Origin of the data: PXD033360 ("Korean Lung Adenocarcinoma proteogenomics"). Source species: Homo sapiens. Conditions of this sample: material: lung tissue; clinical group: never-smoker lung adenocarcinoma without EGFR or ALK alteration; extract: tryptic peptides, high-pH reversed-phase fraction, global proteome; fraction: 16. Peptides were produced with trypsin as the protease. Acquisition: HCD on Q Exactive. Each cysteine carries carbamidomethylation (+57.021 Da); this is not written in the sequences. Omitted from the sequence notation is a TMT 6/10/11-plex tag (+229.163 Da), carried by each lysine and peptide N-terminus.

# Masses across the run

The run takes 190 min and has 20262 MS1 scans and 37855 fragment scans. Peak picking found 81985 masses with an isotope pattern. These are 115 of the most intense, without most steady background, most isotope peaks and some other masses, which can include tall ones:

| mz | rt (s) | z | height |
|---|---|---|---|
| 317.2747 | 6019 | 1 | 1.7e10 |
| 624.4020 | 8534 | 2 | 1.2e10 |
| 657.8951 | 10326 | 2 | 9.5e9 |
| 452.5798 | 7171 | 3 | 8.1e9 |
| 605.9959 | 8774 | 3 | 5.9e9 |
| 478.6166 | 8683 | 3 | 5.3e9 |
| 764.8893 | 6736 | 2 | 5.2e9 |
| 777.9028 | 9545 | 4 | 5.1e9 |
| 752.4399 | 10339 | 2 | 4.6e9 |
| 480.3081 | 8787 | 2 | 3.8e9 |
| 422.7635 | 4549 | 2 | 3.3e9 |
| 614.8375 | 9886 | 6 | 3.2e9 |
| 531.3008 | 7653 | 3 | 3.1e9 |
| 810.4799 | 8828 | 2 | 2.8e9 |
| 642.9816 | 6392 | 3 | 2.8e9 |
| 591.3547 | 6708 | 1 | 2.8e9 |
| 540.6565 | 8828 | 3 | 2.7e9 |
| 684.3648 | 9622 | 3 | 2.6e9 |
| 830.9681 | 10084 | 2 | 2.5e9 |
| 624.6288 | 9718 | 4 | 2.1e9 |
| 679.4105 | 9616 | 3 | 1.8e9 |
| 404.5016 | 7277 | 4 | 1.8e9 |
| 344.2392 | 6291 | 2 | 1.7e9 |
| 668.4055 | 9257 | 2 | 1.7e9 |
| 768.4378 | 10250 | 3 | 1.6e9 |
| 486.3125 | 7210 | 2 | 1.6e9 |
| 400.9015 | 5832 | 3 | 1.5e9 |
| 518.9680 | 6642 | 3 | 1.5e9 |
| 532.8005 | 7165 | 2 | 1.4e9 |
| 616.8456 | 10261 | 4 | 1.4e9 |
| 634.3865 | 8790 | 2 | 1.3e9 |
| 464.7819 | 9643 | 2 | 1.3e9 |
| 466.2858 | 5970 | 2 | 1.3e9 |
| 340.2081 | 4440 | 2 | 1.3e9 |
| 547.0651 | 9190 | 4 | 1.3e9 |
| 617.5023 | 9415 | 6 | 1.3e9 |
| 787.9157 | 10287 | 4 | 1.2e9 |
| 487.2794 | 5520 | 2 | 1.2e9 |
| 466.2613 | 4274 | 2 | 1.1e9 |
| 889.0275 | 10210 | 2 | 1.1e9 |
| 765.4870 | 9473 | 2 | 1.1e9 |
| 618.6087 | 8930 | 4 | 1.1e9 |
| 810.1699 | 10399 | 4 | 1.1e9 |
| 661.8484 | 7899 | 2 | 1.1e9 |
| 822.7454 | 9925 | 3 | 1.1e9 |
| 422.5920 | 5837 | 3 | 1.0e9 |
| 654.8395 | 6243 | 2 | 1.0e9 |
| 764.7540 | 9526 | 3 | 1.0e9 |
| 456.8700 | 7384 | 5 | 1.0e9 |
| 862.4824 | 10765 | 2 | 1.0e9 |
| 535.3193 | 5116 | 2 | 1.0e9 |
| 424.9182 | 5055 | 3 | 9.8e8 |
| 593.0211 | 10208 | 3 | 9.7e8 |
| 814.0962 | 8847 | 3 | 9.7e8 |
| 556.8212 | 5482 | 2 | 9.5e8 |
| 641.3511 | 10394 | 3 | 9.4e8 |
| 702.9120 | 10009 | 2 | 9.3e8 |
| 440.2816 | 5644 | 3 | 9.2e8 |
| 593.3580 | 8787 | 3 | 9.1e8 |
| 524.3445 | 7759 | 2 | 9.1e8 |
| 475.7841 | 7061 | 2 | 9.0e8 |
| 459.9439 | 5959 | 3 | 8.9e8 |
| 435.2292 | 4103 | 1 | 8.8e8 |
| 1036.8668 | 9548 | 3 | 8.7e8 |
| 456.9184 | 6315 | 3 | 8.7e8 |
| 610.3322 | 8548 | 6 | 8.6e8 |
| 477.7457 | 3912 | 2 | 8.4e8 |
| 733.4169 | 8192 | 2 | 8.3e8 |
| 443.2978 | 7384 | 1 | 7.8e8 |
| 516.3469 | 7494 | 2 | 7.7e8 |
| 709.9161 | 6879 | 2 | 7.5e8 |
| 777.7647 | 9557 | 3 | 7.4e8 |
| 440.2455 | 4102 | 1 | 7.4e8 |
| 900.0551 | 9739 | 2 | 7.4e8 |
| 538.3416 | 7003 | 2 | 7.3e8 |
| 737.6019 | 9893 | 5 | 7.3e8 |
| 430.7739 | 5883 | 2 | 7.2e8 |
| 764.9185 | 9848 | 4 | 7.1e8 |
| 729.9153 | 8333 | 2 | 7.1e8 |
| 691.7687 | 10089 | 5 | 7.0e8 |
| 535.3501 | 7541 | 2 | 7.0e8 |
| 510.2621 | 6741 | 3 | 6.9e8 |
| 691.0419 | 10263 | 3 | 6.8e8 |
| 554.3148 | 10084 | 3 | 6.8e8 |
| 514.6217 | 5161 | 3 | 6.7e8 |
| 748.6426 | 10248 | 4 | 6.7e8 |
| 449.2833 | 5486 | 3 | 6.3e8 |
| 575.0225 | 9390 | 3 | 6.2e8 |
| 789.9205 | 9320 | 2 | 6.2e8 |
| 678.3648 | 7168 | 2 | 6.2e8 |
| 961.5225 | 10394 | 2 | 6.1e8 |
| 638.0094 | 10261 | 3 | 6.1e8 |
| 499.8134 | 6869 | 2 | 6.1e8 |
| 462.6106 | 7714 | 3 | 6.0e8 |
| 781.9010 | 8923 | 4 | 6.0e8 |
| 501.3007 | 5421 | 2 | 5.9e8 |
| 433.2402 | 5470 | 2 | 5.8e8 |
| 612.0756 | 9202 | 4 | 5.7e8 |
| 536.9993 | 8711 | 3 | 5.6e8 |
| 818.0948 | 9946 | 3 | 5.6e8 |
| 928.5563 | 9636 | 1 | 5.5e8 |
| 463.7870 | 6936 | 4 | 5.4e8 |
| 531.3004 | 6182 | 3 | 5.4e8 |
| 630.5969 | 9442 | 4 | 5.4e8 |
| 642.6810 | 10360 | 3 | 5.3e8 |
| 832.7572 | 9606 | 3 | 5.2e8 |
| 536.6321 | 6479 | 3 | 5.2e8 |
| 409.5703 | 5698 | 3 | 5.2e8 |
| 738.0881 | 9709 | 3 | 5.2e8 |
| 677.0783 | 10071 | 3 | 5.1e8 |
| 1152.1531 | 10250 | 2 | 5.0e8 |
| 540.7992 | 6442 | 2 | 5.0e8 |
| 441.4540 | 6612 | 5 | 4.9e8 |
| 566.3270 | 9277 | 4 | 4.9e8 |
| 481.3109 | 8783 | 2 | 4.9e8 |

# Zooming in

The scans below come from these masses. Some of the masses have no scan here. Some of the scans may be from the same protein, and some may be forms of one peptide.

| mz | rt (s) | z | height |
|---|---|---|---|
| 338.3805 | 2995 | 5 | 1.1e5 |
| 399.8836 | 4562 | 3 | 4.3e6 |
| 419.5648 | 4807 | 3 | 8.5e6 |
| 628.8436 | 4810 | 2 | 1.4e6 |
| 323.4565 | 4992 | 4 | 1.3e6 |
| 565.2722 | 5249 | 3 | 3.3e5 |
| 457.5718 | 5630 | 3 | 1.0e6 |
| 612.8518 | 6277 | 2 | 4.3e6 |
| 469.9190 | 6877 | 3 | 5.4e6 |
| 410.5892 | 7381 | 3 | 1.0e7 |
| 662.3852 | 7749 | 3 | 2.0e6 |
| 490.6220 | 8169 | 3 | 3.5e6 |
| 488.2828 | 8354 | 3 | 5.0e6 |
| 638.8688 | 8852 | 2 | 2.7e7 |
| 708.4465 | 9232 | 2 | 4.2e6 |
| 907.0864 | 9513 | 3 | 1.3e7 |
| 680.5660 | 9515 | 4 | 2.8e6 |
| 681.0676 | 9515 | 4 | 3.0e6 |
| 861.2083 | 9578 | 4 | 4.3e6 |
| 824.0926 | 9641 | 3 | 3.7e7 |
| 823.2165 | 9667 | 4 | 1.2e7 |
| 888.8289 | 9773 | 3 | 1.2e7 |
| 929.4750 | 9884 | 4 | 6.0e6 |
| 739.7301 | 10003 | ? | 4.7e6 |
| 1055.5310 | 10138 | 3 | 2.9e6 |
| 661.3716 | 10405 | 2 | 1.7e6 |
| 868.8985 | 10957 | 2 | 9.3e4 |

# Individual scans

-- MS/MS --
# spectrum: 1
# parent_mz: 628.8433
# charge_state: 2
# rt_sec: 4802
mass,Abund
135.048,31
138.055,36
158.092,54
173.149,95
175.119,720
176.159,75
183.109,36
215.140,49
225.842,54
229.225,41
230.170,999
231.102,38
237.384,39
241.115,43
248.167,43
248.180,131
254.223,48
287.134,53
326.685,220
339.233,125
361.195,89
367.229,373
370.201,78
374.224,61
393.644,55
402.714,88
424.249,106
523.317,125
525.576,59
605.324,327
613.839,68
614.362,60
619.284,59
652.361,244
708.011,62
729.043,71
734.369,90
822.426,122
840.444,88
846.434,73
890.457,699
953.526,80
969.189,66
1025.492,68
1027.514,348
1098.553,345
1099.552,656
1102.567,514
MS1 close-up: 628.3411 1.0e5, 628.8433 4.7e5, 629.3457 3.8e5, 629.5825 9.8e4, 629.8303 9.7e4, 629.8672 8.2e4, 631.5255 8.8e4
Likeliest peptide: HGVESTLER
Assignment confidence: 99%
Other contenders: none close
Source protein: Eukaryotic translation initiation factor 4 gamma 1 (EIF4G1, Q04637)
Ions assigned: y1-NH3 at 158.092; y1 at 175.119; internal TL at 215.140; intact tag at 230.170; y2-NH3 at 287.134; b4 2+ at 326.685; a1 at 339.233; b5-H2O 2+ at 361.195; b1 at 367.229; b5 2+ at 370.201; b2 at 424.249; b3 at 523.317; y5 at 605.324; b4 at 652.361; y6 at 734.369; b6-H2O at 822.426; b6 at 840.444; y8 at 890.457; b7 at 953.526

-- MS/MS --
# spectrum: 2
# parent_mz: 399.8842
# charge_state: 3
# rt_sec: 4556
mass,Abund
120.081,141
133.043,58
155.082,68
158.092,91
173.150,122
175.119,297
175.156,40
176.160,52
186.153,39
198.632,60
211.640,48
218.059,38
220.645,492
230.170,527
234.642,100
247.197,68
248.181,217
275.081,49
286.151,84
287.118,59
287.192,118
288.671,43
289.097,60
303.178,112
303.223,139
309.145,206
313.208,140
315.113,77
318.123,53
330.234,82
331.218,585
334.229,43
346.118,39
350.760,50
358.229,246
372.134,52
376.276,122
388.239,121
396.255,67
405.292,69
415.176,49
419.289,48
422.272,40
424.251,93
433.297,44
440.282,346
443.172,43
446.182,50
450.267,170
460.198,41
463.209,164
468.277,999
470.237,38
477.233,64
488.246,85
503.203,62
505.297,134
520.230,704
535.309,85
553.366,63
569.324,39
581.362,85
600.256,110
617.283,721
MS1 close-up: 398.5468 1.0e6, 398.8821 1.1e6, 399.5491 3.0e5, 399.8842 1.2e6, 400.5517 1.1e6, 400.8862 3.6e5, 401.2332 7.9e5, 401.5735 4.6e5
Likeliest peptide: THLPGCGAR
Assignment confidence: 99%
Other contenders: none close
Source protein: Cadherin EGF LAG seven-pass G-type receptor 1 (CELSR1, Q9NYQ6)
Ions assigned: imm(C(cam)) at 133.043; internal PG at 155.082; y1-NH3 at 158.092; y1 at 175.119; internal GC at 218.059; intact tag at 230.170; b2 2+ at 234.642; internal GCG at 275.081; y3-NH3 at 286.151; internal CGA at 289.097; y3 at 303.178; a1 at 303.223; y6 2+ at 309.145; internal PGC at 315.113; b1 at 331.218; internal GCGA at 346.118; internal PGCG at 372.134; a2 at 440.282; internal PGCGA at 443.172; y4-NH3 at 446.182; b2-H2O at 450.267; y4 at 463.209; b2 at 468.277; y5-NH3 at 503.203; y5 at 520.230; a3 at 553.366; b3 at 581.362; y6-NH3 at 600.256; y6 at 617.283

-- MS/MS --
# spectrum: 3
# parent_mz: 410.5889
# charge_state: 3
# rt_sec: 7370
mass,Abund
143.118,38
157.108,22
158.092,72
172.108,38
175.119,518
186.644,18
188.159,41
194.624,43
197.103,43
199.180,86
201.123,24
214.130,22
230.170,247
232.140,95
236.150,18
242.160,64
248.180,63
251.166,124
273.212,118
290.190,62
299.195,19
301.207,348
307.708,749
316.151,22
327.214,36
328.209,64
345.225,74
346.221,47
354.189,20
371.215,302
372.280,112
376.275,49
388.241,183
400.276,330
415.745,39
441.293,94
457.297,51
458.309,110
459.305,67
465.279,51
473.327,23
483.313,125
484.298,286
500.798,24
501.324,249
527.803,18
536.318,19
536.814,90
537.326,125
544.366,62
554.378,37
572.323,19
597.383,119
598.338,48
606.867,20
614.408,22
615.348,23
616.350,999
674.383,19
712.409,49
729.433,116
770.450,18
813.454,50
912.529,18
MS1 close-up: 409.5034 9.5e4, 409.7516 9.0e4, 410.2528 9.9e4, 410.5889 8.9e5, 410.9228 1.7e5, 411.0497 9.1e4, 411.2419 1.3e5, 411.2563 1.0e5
Likeliest peptide: AVTDLLGRR
Assignment confidence: 99%
Other contenders: none close
Source protein: Actin nucleation-promoting factor WASL (WASL, O00401)
Ions assigned: y1-H2O at 157.108; y1-NH3 at 158.092; y1 at 175.119; y3 2+ at 194.624; internal VT at 201.123; internal GR at 214.130; intact tag at 230.170; y4 2+ at 251.166; a1 at 273.212; y5-NH3 2+ at 299.195; b1 at 301.207; y5 2+ at 307.708; internal VTD at 316.151; internal LGR at 327.214; y3-NH3 at 371.215; a2 at 372.280; y3 at 388.241; b2 at 400.276; y7 2+ at 415.745; y8 2+ at 465.279; a3 at 473.327; b3-H2O at 483.313; y4-NH3 at 484.298; b3 at 501.324; y5-NH3 at 597.383; b4-H2O at 598.338; y5 at 614.408; b4 at 616.350; y6-NH3 at 712.409; b5 at 729.433; y7-NH3 at 813.454; y8-NH3 at 912.529

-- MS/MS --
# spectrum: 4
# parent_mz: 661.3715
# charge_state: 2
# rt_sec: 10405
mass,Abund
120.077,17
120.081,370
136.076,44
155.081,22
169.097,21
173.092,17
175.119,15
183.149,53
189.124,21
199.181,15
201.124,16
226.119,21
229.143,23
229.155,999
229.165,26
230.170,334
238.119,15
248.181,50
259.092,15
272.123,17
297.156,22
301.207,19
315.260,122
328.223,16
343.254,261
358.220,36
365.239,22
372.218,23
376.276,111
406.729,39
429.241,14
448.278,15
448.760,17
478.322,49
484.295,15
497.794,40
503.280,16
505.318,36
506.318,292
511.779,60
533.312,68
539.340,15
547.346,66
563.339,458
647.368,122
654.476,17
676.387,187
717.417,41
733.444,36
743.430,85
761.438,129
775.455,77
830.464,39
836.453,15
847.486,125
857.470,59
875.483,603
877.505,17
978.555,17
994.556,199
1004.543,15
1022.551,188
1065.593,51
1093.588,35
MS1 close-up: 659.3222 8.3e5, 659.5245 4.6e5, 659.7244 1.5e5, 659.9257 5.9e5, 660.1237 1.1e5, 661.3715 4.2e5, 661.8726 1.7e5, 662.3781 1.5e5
Likeliest peptide: LYGPTNFAPI
Assignment confidence: 99%
Other contenders: none close
Source protein: Copine-1 (CPNE1, Q99829)
Ions assigned: imm(F) at 120.081; imm(Y) at 136.076; internal GP at 155.081; internal AP at 169.097; y2 at 229.155; intact tag at 230.170; a1 at 315.260; b1 at 343.254; a2 at 478.322; b2 at 506.318; b3 at 563.339; a5 at 733.444; b5-H2O at 743.430; b5 at 761.438; a6 at 847.486; b6-H2O at 857.470; b6 at 875.483; a7 at 994.556; b7-H2O at 1004.543; b7 at 1022.551; a8 at 1065.593; b8 at 1093.588

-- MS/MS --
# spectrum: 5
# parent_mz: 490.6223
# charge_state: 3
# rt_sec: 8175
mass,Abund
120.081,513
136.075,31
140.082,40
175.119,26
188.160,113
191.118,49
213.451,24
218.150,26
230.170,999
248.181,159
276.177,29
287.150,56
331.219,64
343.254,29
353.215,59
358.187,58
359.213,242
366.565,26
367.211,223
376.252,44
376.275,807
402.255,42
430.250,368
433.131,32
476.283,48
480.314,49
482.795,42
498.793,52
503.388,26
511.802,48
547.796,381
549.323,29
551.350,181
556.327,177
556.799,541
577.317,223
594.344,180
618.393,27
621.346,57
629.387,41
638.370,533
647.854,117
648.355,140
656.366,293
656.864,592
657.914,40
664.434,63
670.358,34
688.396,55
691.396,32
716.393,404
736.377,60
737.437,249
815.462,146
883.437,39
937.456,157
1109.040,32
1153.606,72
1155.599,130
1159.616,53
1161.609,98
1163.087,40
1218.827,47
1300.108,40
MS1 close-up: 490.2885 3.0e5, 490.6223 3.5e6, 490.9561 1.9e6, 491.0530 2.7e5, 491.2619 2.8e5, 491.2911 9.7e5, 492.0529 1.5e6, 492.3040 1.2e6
Likeliest peptide: EAFRVFDK
Assignment confidence: 98%
Other contenders: none close
Source protein: Calmodulin-1 (CALM1, P0DP23) (or a close relative)
Ions assigned: imm(F) at 120.081; intact tag at 230.170; a1 at 331.219; b1 at 359.213; b4 2+ at 367.211; y1 at 376.275; a2 at 402.255; b2 at 430.250; y6-H2O 2+ at 511.802; b7 2+ at 547.796; a3 at 549.323; y7 2+ at 556.327; b3 at 577.317; y3-NH3 at 621.346; y3 at 638.370; b4-NH3 at 716.393; y4 at 737.437; b5-NH3 at 815.462

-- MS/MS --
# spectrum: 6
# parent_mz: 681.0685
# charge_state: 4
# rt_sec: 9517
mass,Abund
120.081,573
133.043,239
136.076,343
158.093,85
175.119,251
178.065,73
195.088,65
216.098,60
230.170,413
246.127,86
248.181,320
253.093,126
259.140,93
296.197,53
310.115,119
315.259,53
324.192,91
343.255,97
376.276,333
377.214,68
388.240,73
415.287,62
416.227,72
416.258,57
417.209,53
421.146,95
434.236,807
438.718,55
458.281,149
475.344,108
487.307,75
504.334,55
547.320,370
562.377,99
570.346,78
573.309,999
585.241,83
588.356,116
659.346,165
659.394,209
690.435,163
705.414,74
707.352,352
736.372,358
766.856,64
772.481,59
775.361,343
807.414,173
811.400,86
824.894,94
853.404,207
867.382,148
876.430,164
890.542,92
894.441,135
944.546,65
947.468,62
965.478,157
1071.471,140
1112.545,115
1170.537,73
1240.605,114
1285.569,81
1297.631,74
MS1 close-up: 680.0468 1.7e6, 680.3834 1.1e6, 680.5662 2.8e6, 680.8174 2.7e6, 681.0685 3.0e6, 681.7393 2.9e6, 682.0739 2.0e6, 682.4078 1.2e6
Likeliest peptide: LDDYASAFQGHDVGFCCLGTTR via the M+2 peak
Assignment confidence: 99%
Other contenders: none close
Source protein: Protein HTATIP2 (HTATIP2, Q9BUP3)
Ions assigned: imm(F) at 120.081; imm(C(cam)) at 133.043; imm(Y) at 136.076; y1-NH3 at 158.093; y1 at 175.119; internal GH at 195.088; intact tag at 230.170; internal HD at 253.093; y2-NH3 at 259.140; internal GHD at 310.115; a1 at 315.259; b1 at 343.255; y3 at 377.214; y4-H2O at 416.227; y4-NH3 at 417.209; y4 at 434.236; b2 at 458.281; y5 at 547.320; b3 at 573.309; y6 at 707.352; b4 at 736.372; b12 2+ at 775.361; b5 at 807.414; b13 2+ at 824.894; b14 2+ at 853.404; y7 at 867.382; b6-H2O at 876.430; b6 at 894.441; b7-H2O at 947.468; b7 at 965.478; y9 at 1071.471; b8 at 1112.545; y10 at 1170.537; b9 at 1240.605; y11 at 1285.569; b10 at 1297.631

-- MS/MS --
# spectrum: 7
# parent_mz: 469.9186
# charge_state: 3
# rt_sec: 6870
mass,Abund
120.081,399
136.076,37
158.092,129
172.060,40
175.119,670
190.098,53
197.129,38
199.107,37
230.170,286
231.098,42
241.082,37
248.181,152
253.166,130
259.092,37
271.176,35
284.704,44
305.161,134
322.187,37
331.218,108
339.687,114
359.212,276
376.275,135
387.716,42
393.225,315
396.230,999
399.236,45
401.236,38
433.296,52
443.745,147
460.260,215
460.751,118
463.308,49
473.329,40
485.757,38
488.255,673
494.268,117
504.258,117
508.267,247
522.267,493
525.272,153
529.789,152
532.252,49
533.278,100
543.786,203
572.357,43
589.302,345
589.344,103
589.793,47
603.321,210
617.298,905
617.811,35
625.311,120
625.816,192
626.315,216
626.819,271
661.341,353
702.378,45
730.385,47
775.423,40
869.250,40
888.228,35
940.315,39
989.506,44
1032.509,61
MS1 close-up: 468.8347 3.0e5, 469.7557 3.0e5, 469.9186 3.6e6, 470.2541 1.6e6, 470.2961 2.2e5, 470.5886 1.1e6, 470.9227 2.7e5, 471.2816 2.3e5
Likeliest peptide: EEEIREAFR
Assignment confidence: 99%
Other contenders: none close
Source protein: Calmodulin-1 (CALM1, P0DP23) (or a close relative)
Ions assigned: imm(F) at 120.081; y1-NH3 at 158.092; y1 at 175.119; intact tag at 230.170; internal EE-CO at 231.098; internal EE-H2O at 241.082; internal EE at 259.092; y2-NH3 at 305.161; y2 at 322.187; a1 at 331.218; y5 2+ at 339.687; b1 at 359.212; y6-NH3 2+ at 387.716; y3 at 393.225; y6 2+ at 396.230; internal EIR at 399.236; b5 2+ at 443.745; a2 at 460.260; y7 2+ at 460.751; b2 at 488.255; y4-H2O at 504.258; b6 2+ at 508.267; y4 at 522.267; y8 2+ at 525.272; b7 2+ at 543.786; a3 at 589.302; b3 at 617.298; y5-NH3 at 661.341; b4 at 730.385; y8-NH3 at 1032.509

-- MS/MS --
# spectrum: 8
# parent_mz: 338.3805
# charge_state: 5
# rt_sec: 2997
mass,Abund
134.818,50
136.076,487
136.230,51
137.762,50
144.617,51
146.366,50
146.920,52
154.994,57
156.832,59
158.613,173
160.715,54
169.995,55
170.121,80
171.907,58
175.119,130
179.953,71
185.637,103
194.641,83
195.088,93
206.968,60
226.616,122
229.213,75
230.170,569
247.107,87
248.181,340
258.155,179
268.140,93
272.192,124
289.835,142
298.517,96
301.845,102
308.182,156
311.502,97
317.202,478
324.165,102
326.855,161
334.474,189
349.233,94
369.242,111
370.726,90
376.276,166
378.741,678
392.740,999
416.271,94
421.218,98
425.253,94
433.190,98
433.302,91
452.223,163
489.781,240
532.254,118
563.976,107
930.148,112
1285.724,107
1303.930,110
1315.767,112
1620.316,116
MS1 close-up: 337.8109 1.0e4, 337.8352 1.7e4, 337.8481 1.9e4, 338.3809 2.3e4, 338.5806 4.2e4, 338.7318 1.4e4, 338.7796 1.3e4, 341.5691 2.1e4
Likeliest peptide: none found

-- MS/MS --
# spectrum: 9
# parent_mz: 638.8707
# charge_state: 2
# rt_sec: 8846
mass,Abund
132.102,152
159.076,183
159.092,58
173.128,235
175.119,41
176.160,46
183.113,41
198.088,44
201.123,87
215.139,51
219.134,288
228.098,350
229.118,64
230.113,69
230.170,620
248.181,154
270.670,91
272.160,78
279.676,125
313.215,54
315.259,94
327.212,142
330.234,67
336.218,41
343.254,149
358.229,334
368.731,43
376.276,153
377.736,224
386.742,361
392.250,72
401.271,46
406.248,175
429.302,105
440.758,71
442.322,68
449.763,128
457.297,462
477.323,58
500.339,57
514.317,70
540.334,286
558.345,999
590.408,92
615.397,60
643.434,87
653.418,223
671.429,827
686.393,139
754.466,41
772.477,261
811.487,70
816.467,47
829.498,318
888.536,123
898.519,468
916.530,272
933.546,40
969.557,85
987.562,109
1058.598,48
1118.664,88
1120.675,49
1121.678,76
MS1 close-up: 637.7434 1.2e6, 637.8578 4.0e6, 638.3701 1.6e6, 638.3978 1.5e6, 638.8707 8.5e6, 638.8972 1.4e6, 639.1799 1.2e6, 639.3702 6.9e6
Likeliest peptide: QVTITGSAASI
Assignment confidence: 99%
Other contenders: none close
Source protein: Poly(rC)-binding protein 1 (PCBP1, Q15365) (or a close relative)
Ions assigned: y1 at 132.102; internal TG at 159.076; y2-H2O at 201.123; internal TI at 215.139; y2 at 219.134; internal SAA at 230.113; intact tag at 230.170; y3-H2O at 272.160; a1 at 330.234; b1 at 358.229; a2 at 429.302; b2 at 457.297; b3-H2O at 540.334; b3 at 558.345; a4 at 643.434; b4-H2O at 653.418; b4 at 671.429; b5-H2O at 754.466; b5 at 772.477; b6-H2O at 811.487; b6 at 829.498; a7 at 888.536; b7-H2O at 898.519; b7 at 916.530; b8-H2O at 969.557; b8 at 987.562; b9 at 1058.598

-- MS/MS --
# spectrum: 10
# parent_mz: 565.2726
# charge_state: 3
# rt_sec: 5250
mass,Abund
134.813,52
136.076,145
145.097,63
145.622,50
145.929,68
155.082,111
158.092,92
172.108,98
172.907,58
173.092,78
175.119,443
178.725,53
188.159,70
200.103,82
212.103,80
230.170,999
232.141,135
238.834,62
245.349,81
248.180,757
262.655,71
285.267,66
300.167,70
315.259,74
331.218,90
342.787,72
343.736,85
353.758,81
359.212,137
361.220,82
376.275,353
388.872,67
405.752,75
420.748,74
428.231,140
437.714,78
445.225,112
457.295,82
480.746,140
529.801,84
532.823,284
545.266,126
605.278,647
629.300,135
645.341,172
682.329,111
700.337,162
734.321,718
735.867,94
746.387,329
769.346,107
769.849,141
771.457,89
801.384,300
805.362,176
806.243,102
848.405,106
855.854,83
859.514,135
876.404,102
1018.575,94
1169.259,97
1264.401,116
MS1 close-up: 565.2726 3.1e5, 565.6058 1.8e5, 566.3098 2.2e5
Likeliest peptide: EMDEAATAEERGR
Assignment confidence: 99%
Other contenders: none close
Source protein: Eukaryotic translation initiation factor 4 gamma 1 (EIF4G1, Q04637)
Ions assigned: y1-NH3 at 158.092; y1 at 175.119; intact tag at 230.170; y2 at 232.141; a1 at 331.218; b1 at 359.212; y8 2+ at 445.225; y9 2+ at 480.746; y10 2+ at 545.266; b3 at 605.278; y5-NH3 at 629.300; y6-NH3 at 700.337; b4 at 734.321; y7-NH3 at 801.384; b5 at 805.362; a6 at 848.405; b6 at 876.404

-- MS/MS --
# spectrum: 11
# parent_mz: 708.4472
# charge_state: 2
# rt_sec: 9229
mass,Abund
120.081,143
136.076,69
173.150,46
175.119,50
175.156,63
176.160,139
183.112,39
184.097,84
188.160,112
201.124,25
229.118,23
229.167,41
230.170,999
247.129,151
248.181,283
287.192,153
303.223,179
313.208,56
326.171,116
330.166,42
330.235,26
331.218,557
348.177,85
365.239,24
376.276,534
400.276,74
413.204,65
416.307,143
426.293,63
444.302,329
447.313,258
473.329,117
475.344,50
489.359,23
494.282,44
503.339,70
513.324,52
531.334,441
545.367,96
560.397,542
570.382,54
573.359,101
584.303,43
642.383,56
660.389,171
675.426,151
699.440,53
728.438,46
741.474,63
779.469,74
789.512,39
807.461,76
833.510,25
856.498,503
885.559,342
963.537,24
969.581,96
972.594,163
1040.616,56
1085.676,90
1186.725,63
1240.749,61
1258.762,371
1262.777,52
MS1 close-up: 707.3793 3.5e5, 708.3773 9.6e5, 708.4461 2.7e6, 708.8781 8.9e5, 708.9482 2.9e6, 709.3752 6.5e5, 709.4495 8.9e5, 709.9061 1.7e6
Likeliest peptide: TISPLDLAK
Assignment confidence: 99%
Other contenders: none close
Source protein: Poly(rC)-binding protein 1 (PCBP1, Q15365)
Ions assigned: internal IS-H2O at 183.112; internal IS at 201.124; internal LD at 229.118; intact tag at 230.170; a1 at 303.223; internal PLD at 326.171; b1 at 331.218; y1 at 376.276; internal SPLD at 413.204; a2 at 416.307; b2-H2O at 426.293; b2 at 444.302; y2 at 447.313; a3 at 503.339; b3-H2O at 513.324; b3 at 531.334; y3 at 560.397; y4 at 675.426; parent-H2O 2+ at 699.440; b5 at 741.474; b6 at 856.498; y6 at 885.559; b7 at 969.581; y7 at 972.594; b8 at 1040.616; y8 at 1085.676

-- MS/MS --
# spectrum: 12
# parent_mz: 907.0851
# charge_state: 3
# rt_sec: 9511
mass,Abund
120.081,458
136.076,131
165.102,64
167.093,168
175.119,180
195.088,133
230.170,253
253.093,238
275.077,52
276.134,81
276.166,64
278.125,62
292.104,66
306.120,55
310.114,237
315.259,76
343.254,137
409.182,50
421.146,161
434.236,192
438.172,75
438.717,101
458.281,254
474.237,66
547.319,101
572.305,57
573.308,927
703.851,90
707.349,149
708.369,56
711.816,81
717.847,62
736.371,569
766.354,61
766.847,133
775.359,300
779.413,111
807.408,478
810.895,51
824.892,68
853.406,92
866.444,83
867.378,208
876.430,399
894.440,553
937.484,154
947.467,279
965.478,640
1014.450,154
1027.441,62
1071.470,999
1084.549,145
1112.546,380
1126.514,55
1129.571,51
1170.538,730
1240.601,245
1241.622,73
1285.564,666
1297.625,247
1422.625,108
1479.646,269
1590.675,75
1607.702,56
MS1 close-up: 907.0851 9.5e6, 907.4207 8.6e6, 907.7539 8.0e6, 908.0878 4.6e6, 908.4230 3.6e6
Likeliest peptide: LDDYASAFQGHDVGFCCLGTTR
Assignment confidence: 99%
Other contenders: none close
Source protein: Protein HTATIP2 (HTATIP2, Q9BUP3)
Ions assigned: imm(F) at 120.081; imm(Y) at 136.076; internal GH-CO at 167.093; y1 at 175.119; internal GH at 195.088; intact tag at 230.170; internal HD at 253.093; internal FQ at 276.134; y2 at 276.166; internal GHD at 310.114; a1 at 315.259; b1 at 343.254; internal GHDV at 409.182; y4 at 434.236; internal QGHD at 438.172; b2 at 458.281; y5 at 547.319; b3 at 573.308; y6 at 707.349; y12 2+ at 711.816; b11 2+ at 717.847; b4 at 736.371; b12-H2O 2+ at 766.354; b12-NH3 2+ at 766.847; b12 2+ at 775.359; a5 at 779.413; b5 at 807.408; b13 2+ at 824.892; b14 2+ at 853.406; a6 at 866.444; y7 at 867.378; b6-H2O at 876.430; b6 at 894.440; a7 at 937.484; b7-H2O at 947.467; b7 at 965.478; y8 at 1014.450; y9 at 1071.470; a8 at 1084.549; b8 at 1112.546; y10 at 1170.538; b9 at 1240.601; y11 at 1285.564; b10 at 1297.625; y12 at 1422.625; y13 at 1479.646; y14-NH3 at 1590.675; y14 at 1607.702

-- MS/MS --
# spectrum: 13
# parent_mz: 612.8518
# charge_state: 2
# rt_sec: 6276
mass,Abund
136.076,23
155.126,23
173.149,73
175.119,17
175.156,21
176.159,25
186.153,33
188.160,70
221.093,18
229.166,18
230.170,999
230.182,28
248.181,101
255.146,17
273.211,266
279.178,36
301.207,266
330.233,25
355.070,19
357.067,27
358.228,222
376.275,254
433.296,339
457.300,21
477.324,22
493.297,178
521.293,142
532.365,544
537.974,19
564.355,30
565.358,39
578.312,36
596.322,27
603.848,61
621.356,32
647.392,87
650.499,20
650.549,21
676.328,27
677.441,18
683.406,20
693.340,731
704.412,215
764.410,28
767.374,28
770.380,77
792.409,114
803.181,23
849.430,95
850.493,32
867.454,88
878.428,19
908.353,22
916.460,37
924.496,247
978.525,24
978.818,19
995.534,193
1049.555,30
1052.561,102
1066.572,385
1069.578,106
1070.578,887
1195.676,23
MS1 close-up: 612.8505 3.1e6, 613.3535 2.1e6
Likeliest peptide: AYNDVGK
Assignment confidence: 98%
Other contenders: none close
Source protein: Mast/stem cell growth factor receptor Kit (KIT, P10721)
Ions assigned: imm(Y) at 136.076; intact tag at 230.170; a1 at 273.211; b1 at 301.207; y1 at 376.275; y2 at 433.296; y3 at 532.365; b3 at 578.312; parent-H2O 2+ at 603.848; y4 at 647.392; b4 at 693.340; a5 at 764.410; b5 at 792.409; b6 at 849.430; y6 at 924.496

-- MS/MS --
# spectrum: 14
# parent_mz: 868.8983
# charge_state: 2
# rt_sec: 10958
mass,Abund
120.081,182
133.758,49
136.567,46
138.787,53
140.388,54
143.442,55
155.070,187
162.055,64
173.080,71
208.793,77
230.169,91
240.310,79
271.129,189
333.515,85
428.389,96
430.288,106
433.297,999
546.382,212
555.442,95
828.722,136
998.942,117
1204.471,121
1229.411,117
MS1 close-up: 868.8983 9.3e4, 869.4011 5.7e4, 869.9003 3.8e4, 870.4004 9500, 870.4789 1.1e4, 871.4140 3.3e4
Likeliest peptide: no confident match

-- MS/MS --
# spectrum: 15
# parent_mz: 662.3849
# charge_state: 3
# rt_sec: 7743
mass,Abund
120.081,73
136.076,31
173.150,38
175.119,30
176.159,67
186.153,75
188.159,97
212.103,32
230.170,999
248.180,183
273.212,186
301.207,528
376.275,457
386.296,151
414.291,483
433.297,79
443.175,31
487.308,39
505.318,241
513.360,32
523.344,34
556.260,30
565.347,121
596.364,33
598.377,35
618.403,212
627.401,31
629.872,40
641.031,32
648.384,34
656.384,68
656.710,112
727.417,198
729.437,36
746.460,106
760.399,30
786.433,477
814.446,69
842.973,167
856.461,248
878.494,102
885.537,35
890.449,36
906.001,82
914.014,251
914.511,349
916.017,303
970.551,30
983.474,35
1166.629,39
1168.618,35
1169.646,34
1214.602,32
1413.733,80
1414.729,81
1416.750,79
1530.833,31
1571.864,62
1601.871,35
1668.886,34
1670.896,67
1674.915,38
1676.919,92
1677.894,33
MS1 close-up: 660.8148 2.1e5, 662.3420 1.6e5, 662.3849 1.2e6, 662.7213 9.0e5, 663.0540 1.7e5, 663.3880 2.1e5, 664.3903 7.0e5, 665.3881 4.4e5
Likeliest peptide: ALPSEELNRQLEK
Assignment confidence: 99%
Other contenders: none close
Source protein: Eukaryotic translation initiation factor 4 gamma 1 (EIF4G1, Q04637)
Ions assigned: intact tag at 230.170; a1 at 273.212; b1 at 301.207; y1 at 376.275; a2 at 386.296; b2 at 414.291; internal PSEE at 443.175; y2-H2O at 487.308; y2 at 505.318; internal PSEEL at 556.260; y7 2+ at 565.347; b4 at 598.377; y3 at 618.403; y8 2+ at 629.872; parent-H2O 3+ at 656.384; parent-NH3 3+ at 656.710; b5 at 727.417; y4-NH3 at 729.437; y4 at 746.460; y11 2+ at 786.433; y12 2+ at 842.973; b6 at 856.461; y5-NH3 at 885.537; y11 at 1571.864

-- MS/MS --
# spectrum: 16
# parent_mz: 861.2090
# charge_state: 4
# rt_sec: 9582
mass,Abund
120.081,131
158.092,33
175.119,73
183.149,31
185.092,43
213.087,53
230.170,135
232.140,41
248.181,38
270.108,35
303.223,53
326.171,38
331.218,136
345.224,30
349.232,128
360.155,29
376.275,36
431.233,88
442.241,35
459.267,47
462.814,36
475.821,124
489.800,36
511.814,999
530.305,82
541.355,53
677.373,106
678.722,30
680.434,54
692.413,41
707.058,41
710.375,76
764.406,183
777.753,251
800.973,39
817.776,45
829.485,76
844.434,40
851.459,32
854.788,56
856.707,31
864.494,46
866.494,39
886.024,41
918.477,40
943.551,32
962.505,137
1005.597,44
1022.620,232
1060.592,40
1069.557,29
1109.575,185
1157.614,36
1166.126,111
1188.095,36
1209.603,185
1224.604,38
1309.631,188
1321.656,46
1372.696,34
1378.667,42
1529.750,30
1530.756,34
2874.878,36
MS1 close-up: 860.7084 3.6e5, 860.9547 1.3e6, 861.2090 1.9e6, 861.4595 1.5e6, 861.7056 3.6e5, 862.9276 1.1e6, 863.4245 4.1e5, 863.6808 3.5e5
Likeliest peptide: TPLRPLDPTRLQGINCGPDFTPSFANLGR via the M+2 peak
Assignment confidence: 99%
Other contenders: none close
Source protein: Eukaryotic translation initiation factor 4 gamma 1 (EIF4G1, Q04637)
Ions assigned: imm(F) at 120.081; y1-NH3 at 158.092; y1 at 175.119; internal PS at 185.092; internal DP at 213.087; intact tag at 230.170; y2 at 232.140; internal GPD at 270.108; a1 at 303.223; internal PLD at 326.171; b1 at 331.218; y3 at 345.224; b4 2+ at 349.232; internal PDF at 360.155; y8 2+ at 431.233; y4-NH3 at 442.241; y4 at 459.267; b7 2+ at 511.814; y5 at 530.305; b3 at 541.355; y6 at 677.373; b4-NH3 at 680.434; internal PLRPLD at 692.413; b17 3+ at 707.058; y7 at 764.406; b19 3+ at 777.753; b12-NH3 2+ at 800.973; b13-NH3 2+ at 829.485; y8-NH3 at 844.434; b14-NH3 2+ at 886.024; y9 at 962.505; b7-NH3 at 1005.597; b7 at 1022.620; y10 at 1109.575; b19-NH3 2+ at 1157.614; b19 2+ at 1166.126; y22 2+ at 1209.603; y11 at 1224.604; y12 at 1321.656; y13 at 1378.667

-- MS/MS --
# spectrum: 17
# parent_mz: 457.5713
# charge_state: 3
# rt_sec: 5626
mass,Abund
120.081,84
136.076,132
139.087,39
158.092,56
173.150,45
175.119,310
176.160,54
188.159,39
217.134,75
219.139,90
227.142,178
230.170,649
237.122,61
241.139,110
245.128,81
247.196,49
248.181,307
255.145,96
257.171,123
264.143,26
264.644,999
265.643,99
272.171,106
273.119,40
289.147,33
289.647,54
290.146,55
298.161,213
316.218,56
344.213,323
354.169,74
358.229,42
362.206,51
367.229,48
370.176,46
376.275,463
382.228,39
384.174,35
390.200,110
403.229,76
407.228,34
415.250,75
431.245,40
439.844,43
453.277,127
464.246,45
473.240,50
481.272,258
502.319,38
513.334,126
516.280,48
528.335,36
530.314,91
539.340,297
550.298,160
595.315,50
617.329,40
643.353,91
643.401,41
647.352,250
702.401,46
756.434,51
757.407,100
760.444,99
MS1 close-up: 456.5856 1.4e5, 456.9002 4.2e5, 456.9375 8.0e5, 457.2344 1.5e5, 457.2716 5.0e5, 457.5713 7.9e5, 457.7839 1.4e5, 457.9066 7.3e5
Likeliest peptide: NHNEPFLDR
Assignment confidence: 99%
Other contenders: none close
Source protein: Histone-lysine N-methyltransferase SETMAR (SETMAR, Q53H47)
Ions assigned: imm(F) at 120.081; y1-NH3 at 158.092; y1 at 175.119; intact tag at 230.170; b2 2+ at 241.139; y2-NH3 at 273.119; b3-NH3 2+ at 289.647; y2 at 290.146; b3 2+ at 298.161; a1 at 316.218; b1 at 344.213; b4-NH3 2+ at 354.169; y3 at 403.229; a2 at 453.277; b2-NH3 at 464.246; internal PFLD at 473.240; b2 at 481.272; y4 at 550.298; b3 at 595.315; y5 at 647.352

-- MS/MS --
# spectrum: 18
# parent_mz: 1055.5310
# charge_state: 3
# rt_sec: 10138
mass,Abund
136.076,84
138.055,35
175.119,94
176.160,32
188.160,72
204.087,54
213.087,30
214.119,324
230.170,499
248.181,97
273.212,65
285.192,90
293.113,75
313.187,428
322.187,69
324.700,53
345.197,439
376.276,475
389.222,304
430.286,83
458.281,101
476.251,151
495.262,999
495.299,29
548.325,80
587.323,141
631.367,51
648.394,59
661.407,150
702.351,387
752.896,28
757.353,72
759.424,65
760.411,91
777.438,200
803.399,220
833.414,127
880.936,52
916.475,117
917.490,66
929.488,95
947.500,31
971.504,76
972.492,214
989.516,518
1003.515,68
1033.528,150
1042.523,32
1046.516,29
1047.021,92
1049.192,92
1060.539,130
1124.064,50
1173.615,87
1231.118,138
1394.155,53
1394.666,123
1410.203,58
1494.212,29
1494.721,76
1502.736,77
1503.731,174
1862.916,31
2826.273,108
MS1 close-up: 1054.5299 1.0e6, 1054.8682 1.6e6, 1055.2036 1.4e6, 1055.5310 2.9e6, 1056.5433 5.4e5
Likeliest peptide: DIEDTLSGIQ(deam)TAGCGSTFFRDLGDK via the M+2 peak
Assignment confidence: 90%
Other contenders: none close
Source protein: Calcium uptake protein 2, mitochondrial (MICU2, Q8IYU8)
Ions assigned: intact tag at 230.170; b1 at 345.197; y1 at 376.276; a2 at 430.286; b2 at 458.281; y3 at 548.325; b3 at 587.323; y4 at 661.407; b4 at 702.351; b5 at 803.399; b6 at 916.475; b7 at 1003.515; b8-H2O at 1042.523; parent-NH3 3+ at 1049.192; b8 at 1060.539; b9 at 1173.615; y21 2+ at 1231.118; b24 2+ at 1394.155; b24 2+ isotope at 1394.666

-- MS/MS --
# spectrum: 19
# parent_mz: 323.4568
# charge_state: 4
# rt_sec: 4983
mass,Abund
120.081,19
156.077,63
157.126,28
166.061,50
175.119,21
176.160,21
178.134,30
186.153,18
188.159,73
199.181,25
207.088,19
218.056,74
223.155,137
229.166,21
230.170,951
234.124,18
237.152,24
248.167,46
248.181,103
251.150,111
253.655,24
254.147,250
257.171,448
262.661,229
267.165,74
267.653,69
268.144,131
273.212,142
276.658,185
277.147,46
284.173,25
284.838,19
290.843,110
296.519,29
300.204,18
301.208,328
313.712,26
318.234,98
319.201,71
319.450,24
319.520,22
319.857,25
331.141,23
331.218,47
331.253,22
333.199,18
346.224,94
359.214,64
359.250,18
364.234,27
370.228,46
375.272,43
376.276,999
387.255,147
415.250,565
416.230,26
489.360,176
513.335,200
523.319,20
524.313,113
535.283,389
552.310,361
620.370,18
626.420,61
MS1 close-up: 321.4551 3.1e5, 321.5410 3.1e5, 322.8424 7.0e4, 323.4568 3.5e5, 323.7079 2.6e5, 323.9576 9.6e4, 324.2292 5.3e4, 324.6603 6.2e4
Likeliest peptide: ANHILHK
Assignment confidence: 99%
Other contenders: none close
Source protein: Protein FAN (NSMAF, Q92636)
Ions assigned: internal HI-CO at 223.155; intact tag at 230.170; internal HI at 251.150; y2 2+ at 257.171; b3-H2O 2+ at 267.653; b3-NH3 2+ at 268.144; a1 at 273.212; b3 2+ at 276.658; b1 at 301.208; y3 2+ at 313.712; parent-NH3 4+ at 319.201; parent-NH3 4+ isotope at 319.450; b4 2+ at 333.199; y1-NH3 at 359.250; internal HIL at 364.234; y1 at 376.276; a2 at 387.255; b2 at 415.250; y2 at 513.335; a3 at 524.313; b3-NH3 at 535.283; b3 at 552.310; y3 at 626.420

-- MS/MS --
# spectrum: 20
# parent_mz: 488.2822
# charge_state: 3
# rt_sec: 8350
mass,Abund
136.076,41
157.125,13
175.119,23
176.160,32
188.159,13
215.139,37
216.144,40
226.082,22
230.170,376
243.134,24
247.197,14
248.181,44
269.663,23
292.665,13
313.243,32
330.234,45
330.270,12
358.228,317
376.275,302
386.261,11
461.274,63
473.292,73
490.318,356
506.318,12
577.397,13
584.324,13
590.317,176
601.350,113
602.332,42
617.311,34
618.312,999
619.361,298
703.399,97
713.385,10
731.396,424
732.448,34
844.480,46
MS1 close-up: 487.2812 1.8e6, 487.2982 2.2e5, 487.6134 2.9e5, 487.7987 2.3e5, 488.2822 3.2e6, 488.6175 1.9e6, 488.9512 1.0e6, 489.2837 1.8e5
Likeliest peptide: QMELLENK
Assignment confidence: 99%
Other contenders: none close
Source protein: Protein HTATIP2 (HTATIP2, Q9BUP3)
Ions assigned: internal EL-CO at 215.139; intact tag at 230.170; internal EL at 243.134; a1 at 330.234; b1 at 358.228; y1 at 376.275; a2 at 461.274; y2-NH3 at 473.292; y2 at 490.318; a3 at 590.317; y3-H2O at 601.350; y3-NH3 at 602.332; b3 at 618.312; y3 at 619.361; a4 at 703.399; b4-H2O at 713.385; b4 at 731.396; y4 at 732.448; b5 at 844.480

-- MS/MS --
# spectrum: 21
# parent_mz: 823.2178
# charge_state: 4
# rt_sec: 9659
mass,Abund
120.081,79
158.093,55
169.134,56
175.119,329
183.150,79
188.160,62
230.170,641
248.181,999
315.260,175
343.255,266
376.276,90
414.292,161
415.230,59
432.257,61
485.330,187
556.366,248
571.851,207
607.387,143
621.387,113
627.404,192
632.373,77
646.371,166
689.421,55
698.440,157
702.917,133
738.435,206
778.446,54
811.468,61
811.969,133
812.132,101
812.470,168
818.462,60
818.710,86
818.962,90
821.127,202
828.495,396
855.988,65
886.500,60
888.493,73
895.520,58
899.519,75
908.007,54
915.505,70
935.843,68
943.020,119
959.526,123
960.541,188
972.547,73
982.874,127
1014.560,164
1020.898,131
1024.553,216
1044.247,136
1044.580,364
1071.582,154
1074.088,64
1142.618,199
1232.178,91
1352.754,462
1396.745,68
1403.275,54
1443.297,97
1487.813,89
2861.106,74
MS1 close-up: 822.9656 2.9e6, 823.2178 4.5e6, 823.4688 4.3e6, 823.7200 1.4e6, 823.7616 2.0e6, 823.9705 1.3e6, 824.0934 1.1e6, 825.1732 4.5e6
Likeliest peptide: none found

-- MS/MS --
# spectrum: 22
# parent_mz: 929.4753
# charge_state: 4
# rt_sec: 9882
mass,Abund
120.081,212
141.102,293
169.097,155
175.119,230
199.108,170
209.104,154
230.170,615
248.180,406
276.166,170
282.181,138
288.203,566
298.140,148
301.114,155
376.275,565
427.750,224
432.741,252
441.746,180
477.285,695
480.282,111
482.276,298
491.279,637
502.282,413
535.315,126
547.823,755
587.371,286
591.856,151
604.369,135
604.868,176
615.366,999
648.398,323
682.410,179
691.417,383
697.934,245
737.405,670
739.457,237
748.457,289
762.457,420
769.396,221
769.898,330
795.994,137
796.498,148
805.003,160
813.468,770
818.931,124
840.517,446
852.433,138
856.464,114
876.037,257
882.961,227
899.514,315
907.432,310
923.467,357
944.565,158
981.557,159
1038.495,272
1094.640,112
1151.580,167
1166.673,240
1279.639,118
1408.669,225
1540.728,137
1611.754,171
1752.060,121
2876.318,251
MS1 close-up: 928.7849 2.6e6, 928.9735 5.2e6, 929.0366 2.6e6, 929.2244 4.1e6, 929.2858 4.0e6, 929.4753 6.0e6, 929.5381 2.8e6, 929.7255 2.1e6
Likeliest peptide: ASNLPM(ox)SVIIVGVGGADFEAMEQLDADGGPLHTR via the M+2 peak
Assignment confidence: 75%
Other contenders: ASNLPMSVIIVGVGGADFEAM(ox)EQLDADGGPLHTR via the M+2 peak (prob. 10%)
The site of the modification is ambiguous.
Source protein: Copine-1 (CPNE1, Q99829)
Ions assigned (best match): imm(F) at 120.081; y1 at 175.119; intact tag at 230.170; y2 at 276.166; internal GGAD at 301.114; b3 at 502.282; a4 at 587.371; b4 at 615.366; y7 at 737.405; y8 at 852.433; y9 at 923.467; b8-CH4SO at 981.557; y10 at 1038.495; b9-CH4SO at 1094.640; y11 at 1151.580; y12 at 1279.639; y13 at 1408.669

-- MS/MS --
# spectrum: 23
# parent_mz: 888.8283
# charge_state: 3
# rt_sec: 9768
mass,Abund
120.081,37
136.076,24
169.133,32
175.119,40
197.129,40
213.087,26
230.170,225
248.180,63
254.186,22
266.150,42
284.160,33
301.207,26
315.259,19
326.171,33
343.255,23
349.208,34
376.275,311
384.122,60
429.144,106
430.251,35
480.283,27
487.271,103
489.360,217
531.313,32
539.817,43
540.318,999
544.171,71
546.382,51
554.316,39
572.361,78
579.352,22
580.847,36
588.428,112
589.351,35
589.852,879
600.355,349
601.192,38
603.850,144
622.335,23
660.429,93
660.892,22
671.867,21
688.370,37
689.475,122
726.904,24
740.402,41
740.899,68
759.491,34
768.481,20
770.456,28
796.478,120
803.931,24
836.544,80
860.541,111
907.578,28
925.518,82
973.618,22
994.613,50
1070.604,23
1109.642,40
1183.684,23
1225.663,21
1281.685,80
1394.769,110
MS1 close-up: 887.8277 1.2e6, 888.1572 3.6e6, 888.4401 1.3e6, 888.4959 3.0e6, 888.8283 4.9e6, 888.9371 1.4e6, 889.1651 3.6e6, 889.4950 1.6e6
Likeliest peptide: AEGIPVEM(ox)VVIGDDSAFTVLK
Assignment confidence: 90%
Other contenders: none close
Source protein: Triokinase/FMN cyclase (TKFC, Q3LXA3)
Ions assigned: imm(F) at 120.081; intact tag at 230.170; b1 at 301.207; internal PVE at 326.171; y1 at 376.275; b2 at 430.251; b3 at 487.271; y2 at 489.360; a4 at 572.361; y3 at 588.428; b4 at 600.355; y4 at 689.475; a6 at 768.481; b6 at 796.478; y5 at 836.544; y6 at 907.578; b7 at 925.518; y7 at 994.613; y8 at 1109.642; y10 at 1281.685; y11 at 1394.769

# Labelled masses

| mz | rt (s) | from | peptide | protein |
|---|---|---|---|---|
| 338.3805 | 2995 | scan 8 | not assigned | - |
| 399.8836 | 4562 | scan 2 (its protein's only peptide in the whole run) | THLPGCGAR | CELSR1 (rests on one peptide) |
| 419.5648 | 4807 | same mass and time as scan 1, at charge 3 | HGVESTLER | EIF4G1 |
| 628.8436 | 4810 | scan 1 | HGVESTLER | EIF4G1 |
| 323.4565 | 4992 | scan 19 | ANHILHK | NSMAF |
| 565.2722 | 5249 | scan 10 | EMDEAATAEERGR | EIF4G1 |
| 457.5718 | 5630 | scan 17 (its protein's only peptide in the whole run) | NHNEPFLDR | SETMAR (rests on one peptide) |
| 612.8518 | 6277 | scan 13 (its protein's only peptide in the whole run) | AYNDVGK | KIT (rests on one peptide) |
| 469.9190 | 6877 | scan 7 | EEEIREAFR | CALM1 (or a close relative) |
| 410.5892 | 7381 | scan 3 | AVTDLLGRR | WASL |
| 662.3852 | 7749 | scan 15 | ALPSEELNRQLEK | EIF4G1 |
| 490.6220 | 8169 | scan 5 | EAFRVFDK | CALM1 (or a close relative) |
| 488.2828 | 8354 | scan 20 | QMELLENK | HTATIP2 |
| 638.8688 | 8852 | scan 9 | QVTITGSAASI | PCBP1 (or a close relative) |
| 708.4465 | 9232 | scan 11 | TISPLDLAK | PCBP1 |
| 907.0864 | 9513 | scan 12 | LDDYASAFQGHDVGFCCLGTTR | HTATIP2 |
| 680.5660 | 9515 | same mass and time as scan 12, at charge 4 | LDDYASAFQGHDVGFCCLGTTR | HTATIP2 |
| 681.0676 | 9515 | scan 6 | LDDYASAFQGHDVGFCCLGTTR via the M+2 peak | HTATIP2 |
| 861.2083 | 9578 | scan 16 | TPLRPLDPTRLQGINCGPDFTPSFANLGR via the M+2 peak | EIF4G1 |
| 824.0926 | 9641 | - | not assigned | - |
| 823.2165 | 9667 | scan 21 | not assigned | - |
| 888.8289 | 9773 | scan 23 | AEGIPVEM(ox)VVIGDDSAFTVLK | TKFC |
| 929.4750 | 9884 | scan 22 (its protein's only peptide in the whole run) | ASNLPM(ox)SVIIVGVGGADFEAMEQLDADGGPLHTR via the M+2 peak (site uncertain) | CPNE1 (rests on one peptide) |
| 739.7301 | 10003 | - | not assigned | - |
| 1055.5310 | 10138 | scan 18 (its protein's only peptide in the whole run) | DIEDTLSGIQ(deam)TAGCGSTFFRDLGDK via the M+2 peak | MICU2 (rests on one peptide) |
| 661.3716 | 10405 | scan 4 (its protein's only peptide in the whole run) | LYGPTNFAPI | CPNE1 (rests on one peptide) |
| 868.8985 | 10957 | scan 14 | not assigned | - |

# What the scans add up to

- Scans 1, 10, 15 and 16: 4 peptides of Eukaryotic translation initiation factor 4 gamma 1 (EIF4G1, Q04637). These scans cover residues 647-675, 867-879, 1281-1289 and 1437-1449 of its 1599 residues.
- Scans 4 and 22: 2 peptides of Copine-1 (CPNE1, Q99829). These scans cover residues 385-394 and 438-471 of its 537 residues.
- Scans 5 and 7: 2 peptides of Calmodulin-1 (CALM1, P0DP23). These scans cover residues 83-95 of its 149 residues. Each could also come from a close relative.
- Scans 6, 12 and 20: 2 peptides of Protein HTATIP2 (HTATIP2, Q9BUP3). These scans cover residues 75-96 and 221-228 of its 242 residues.
- Scans 9 and 11: 2 peptides of Poly(rC)-binding protein 1 (PCBP1, Q15365). These scans cover residues 229-237 and 326-336 of its 356 residues. 1 of the peptides could also come from a close relative.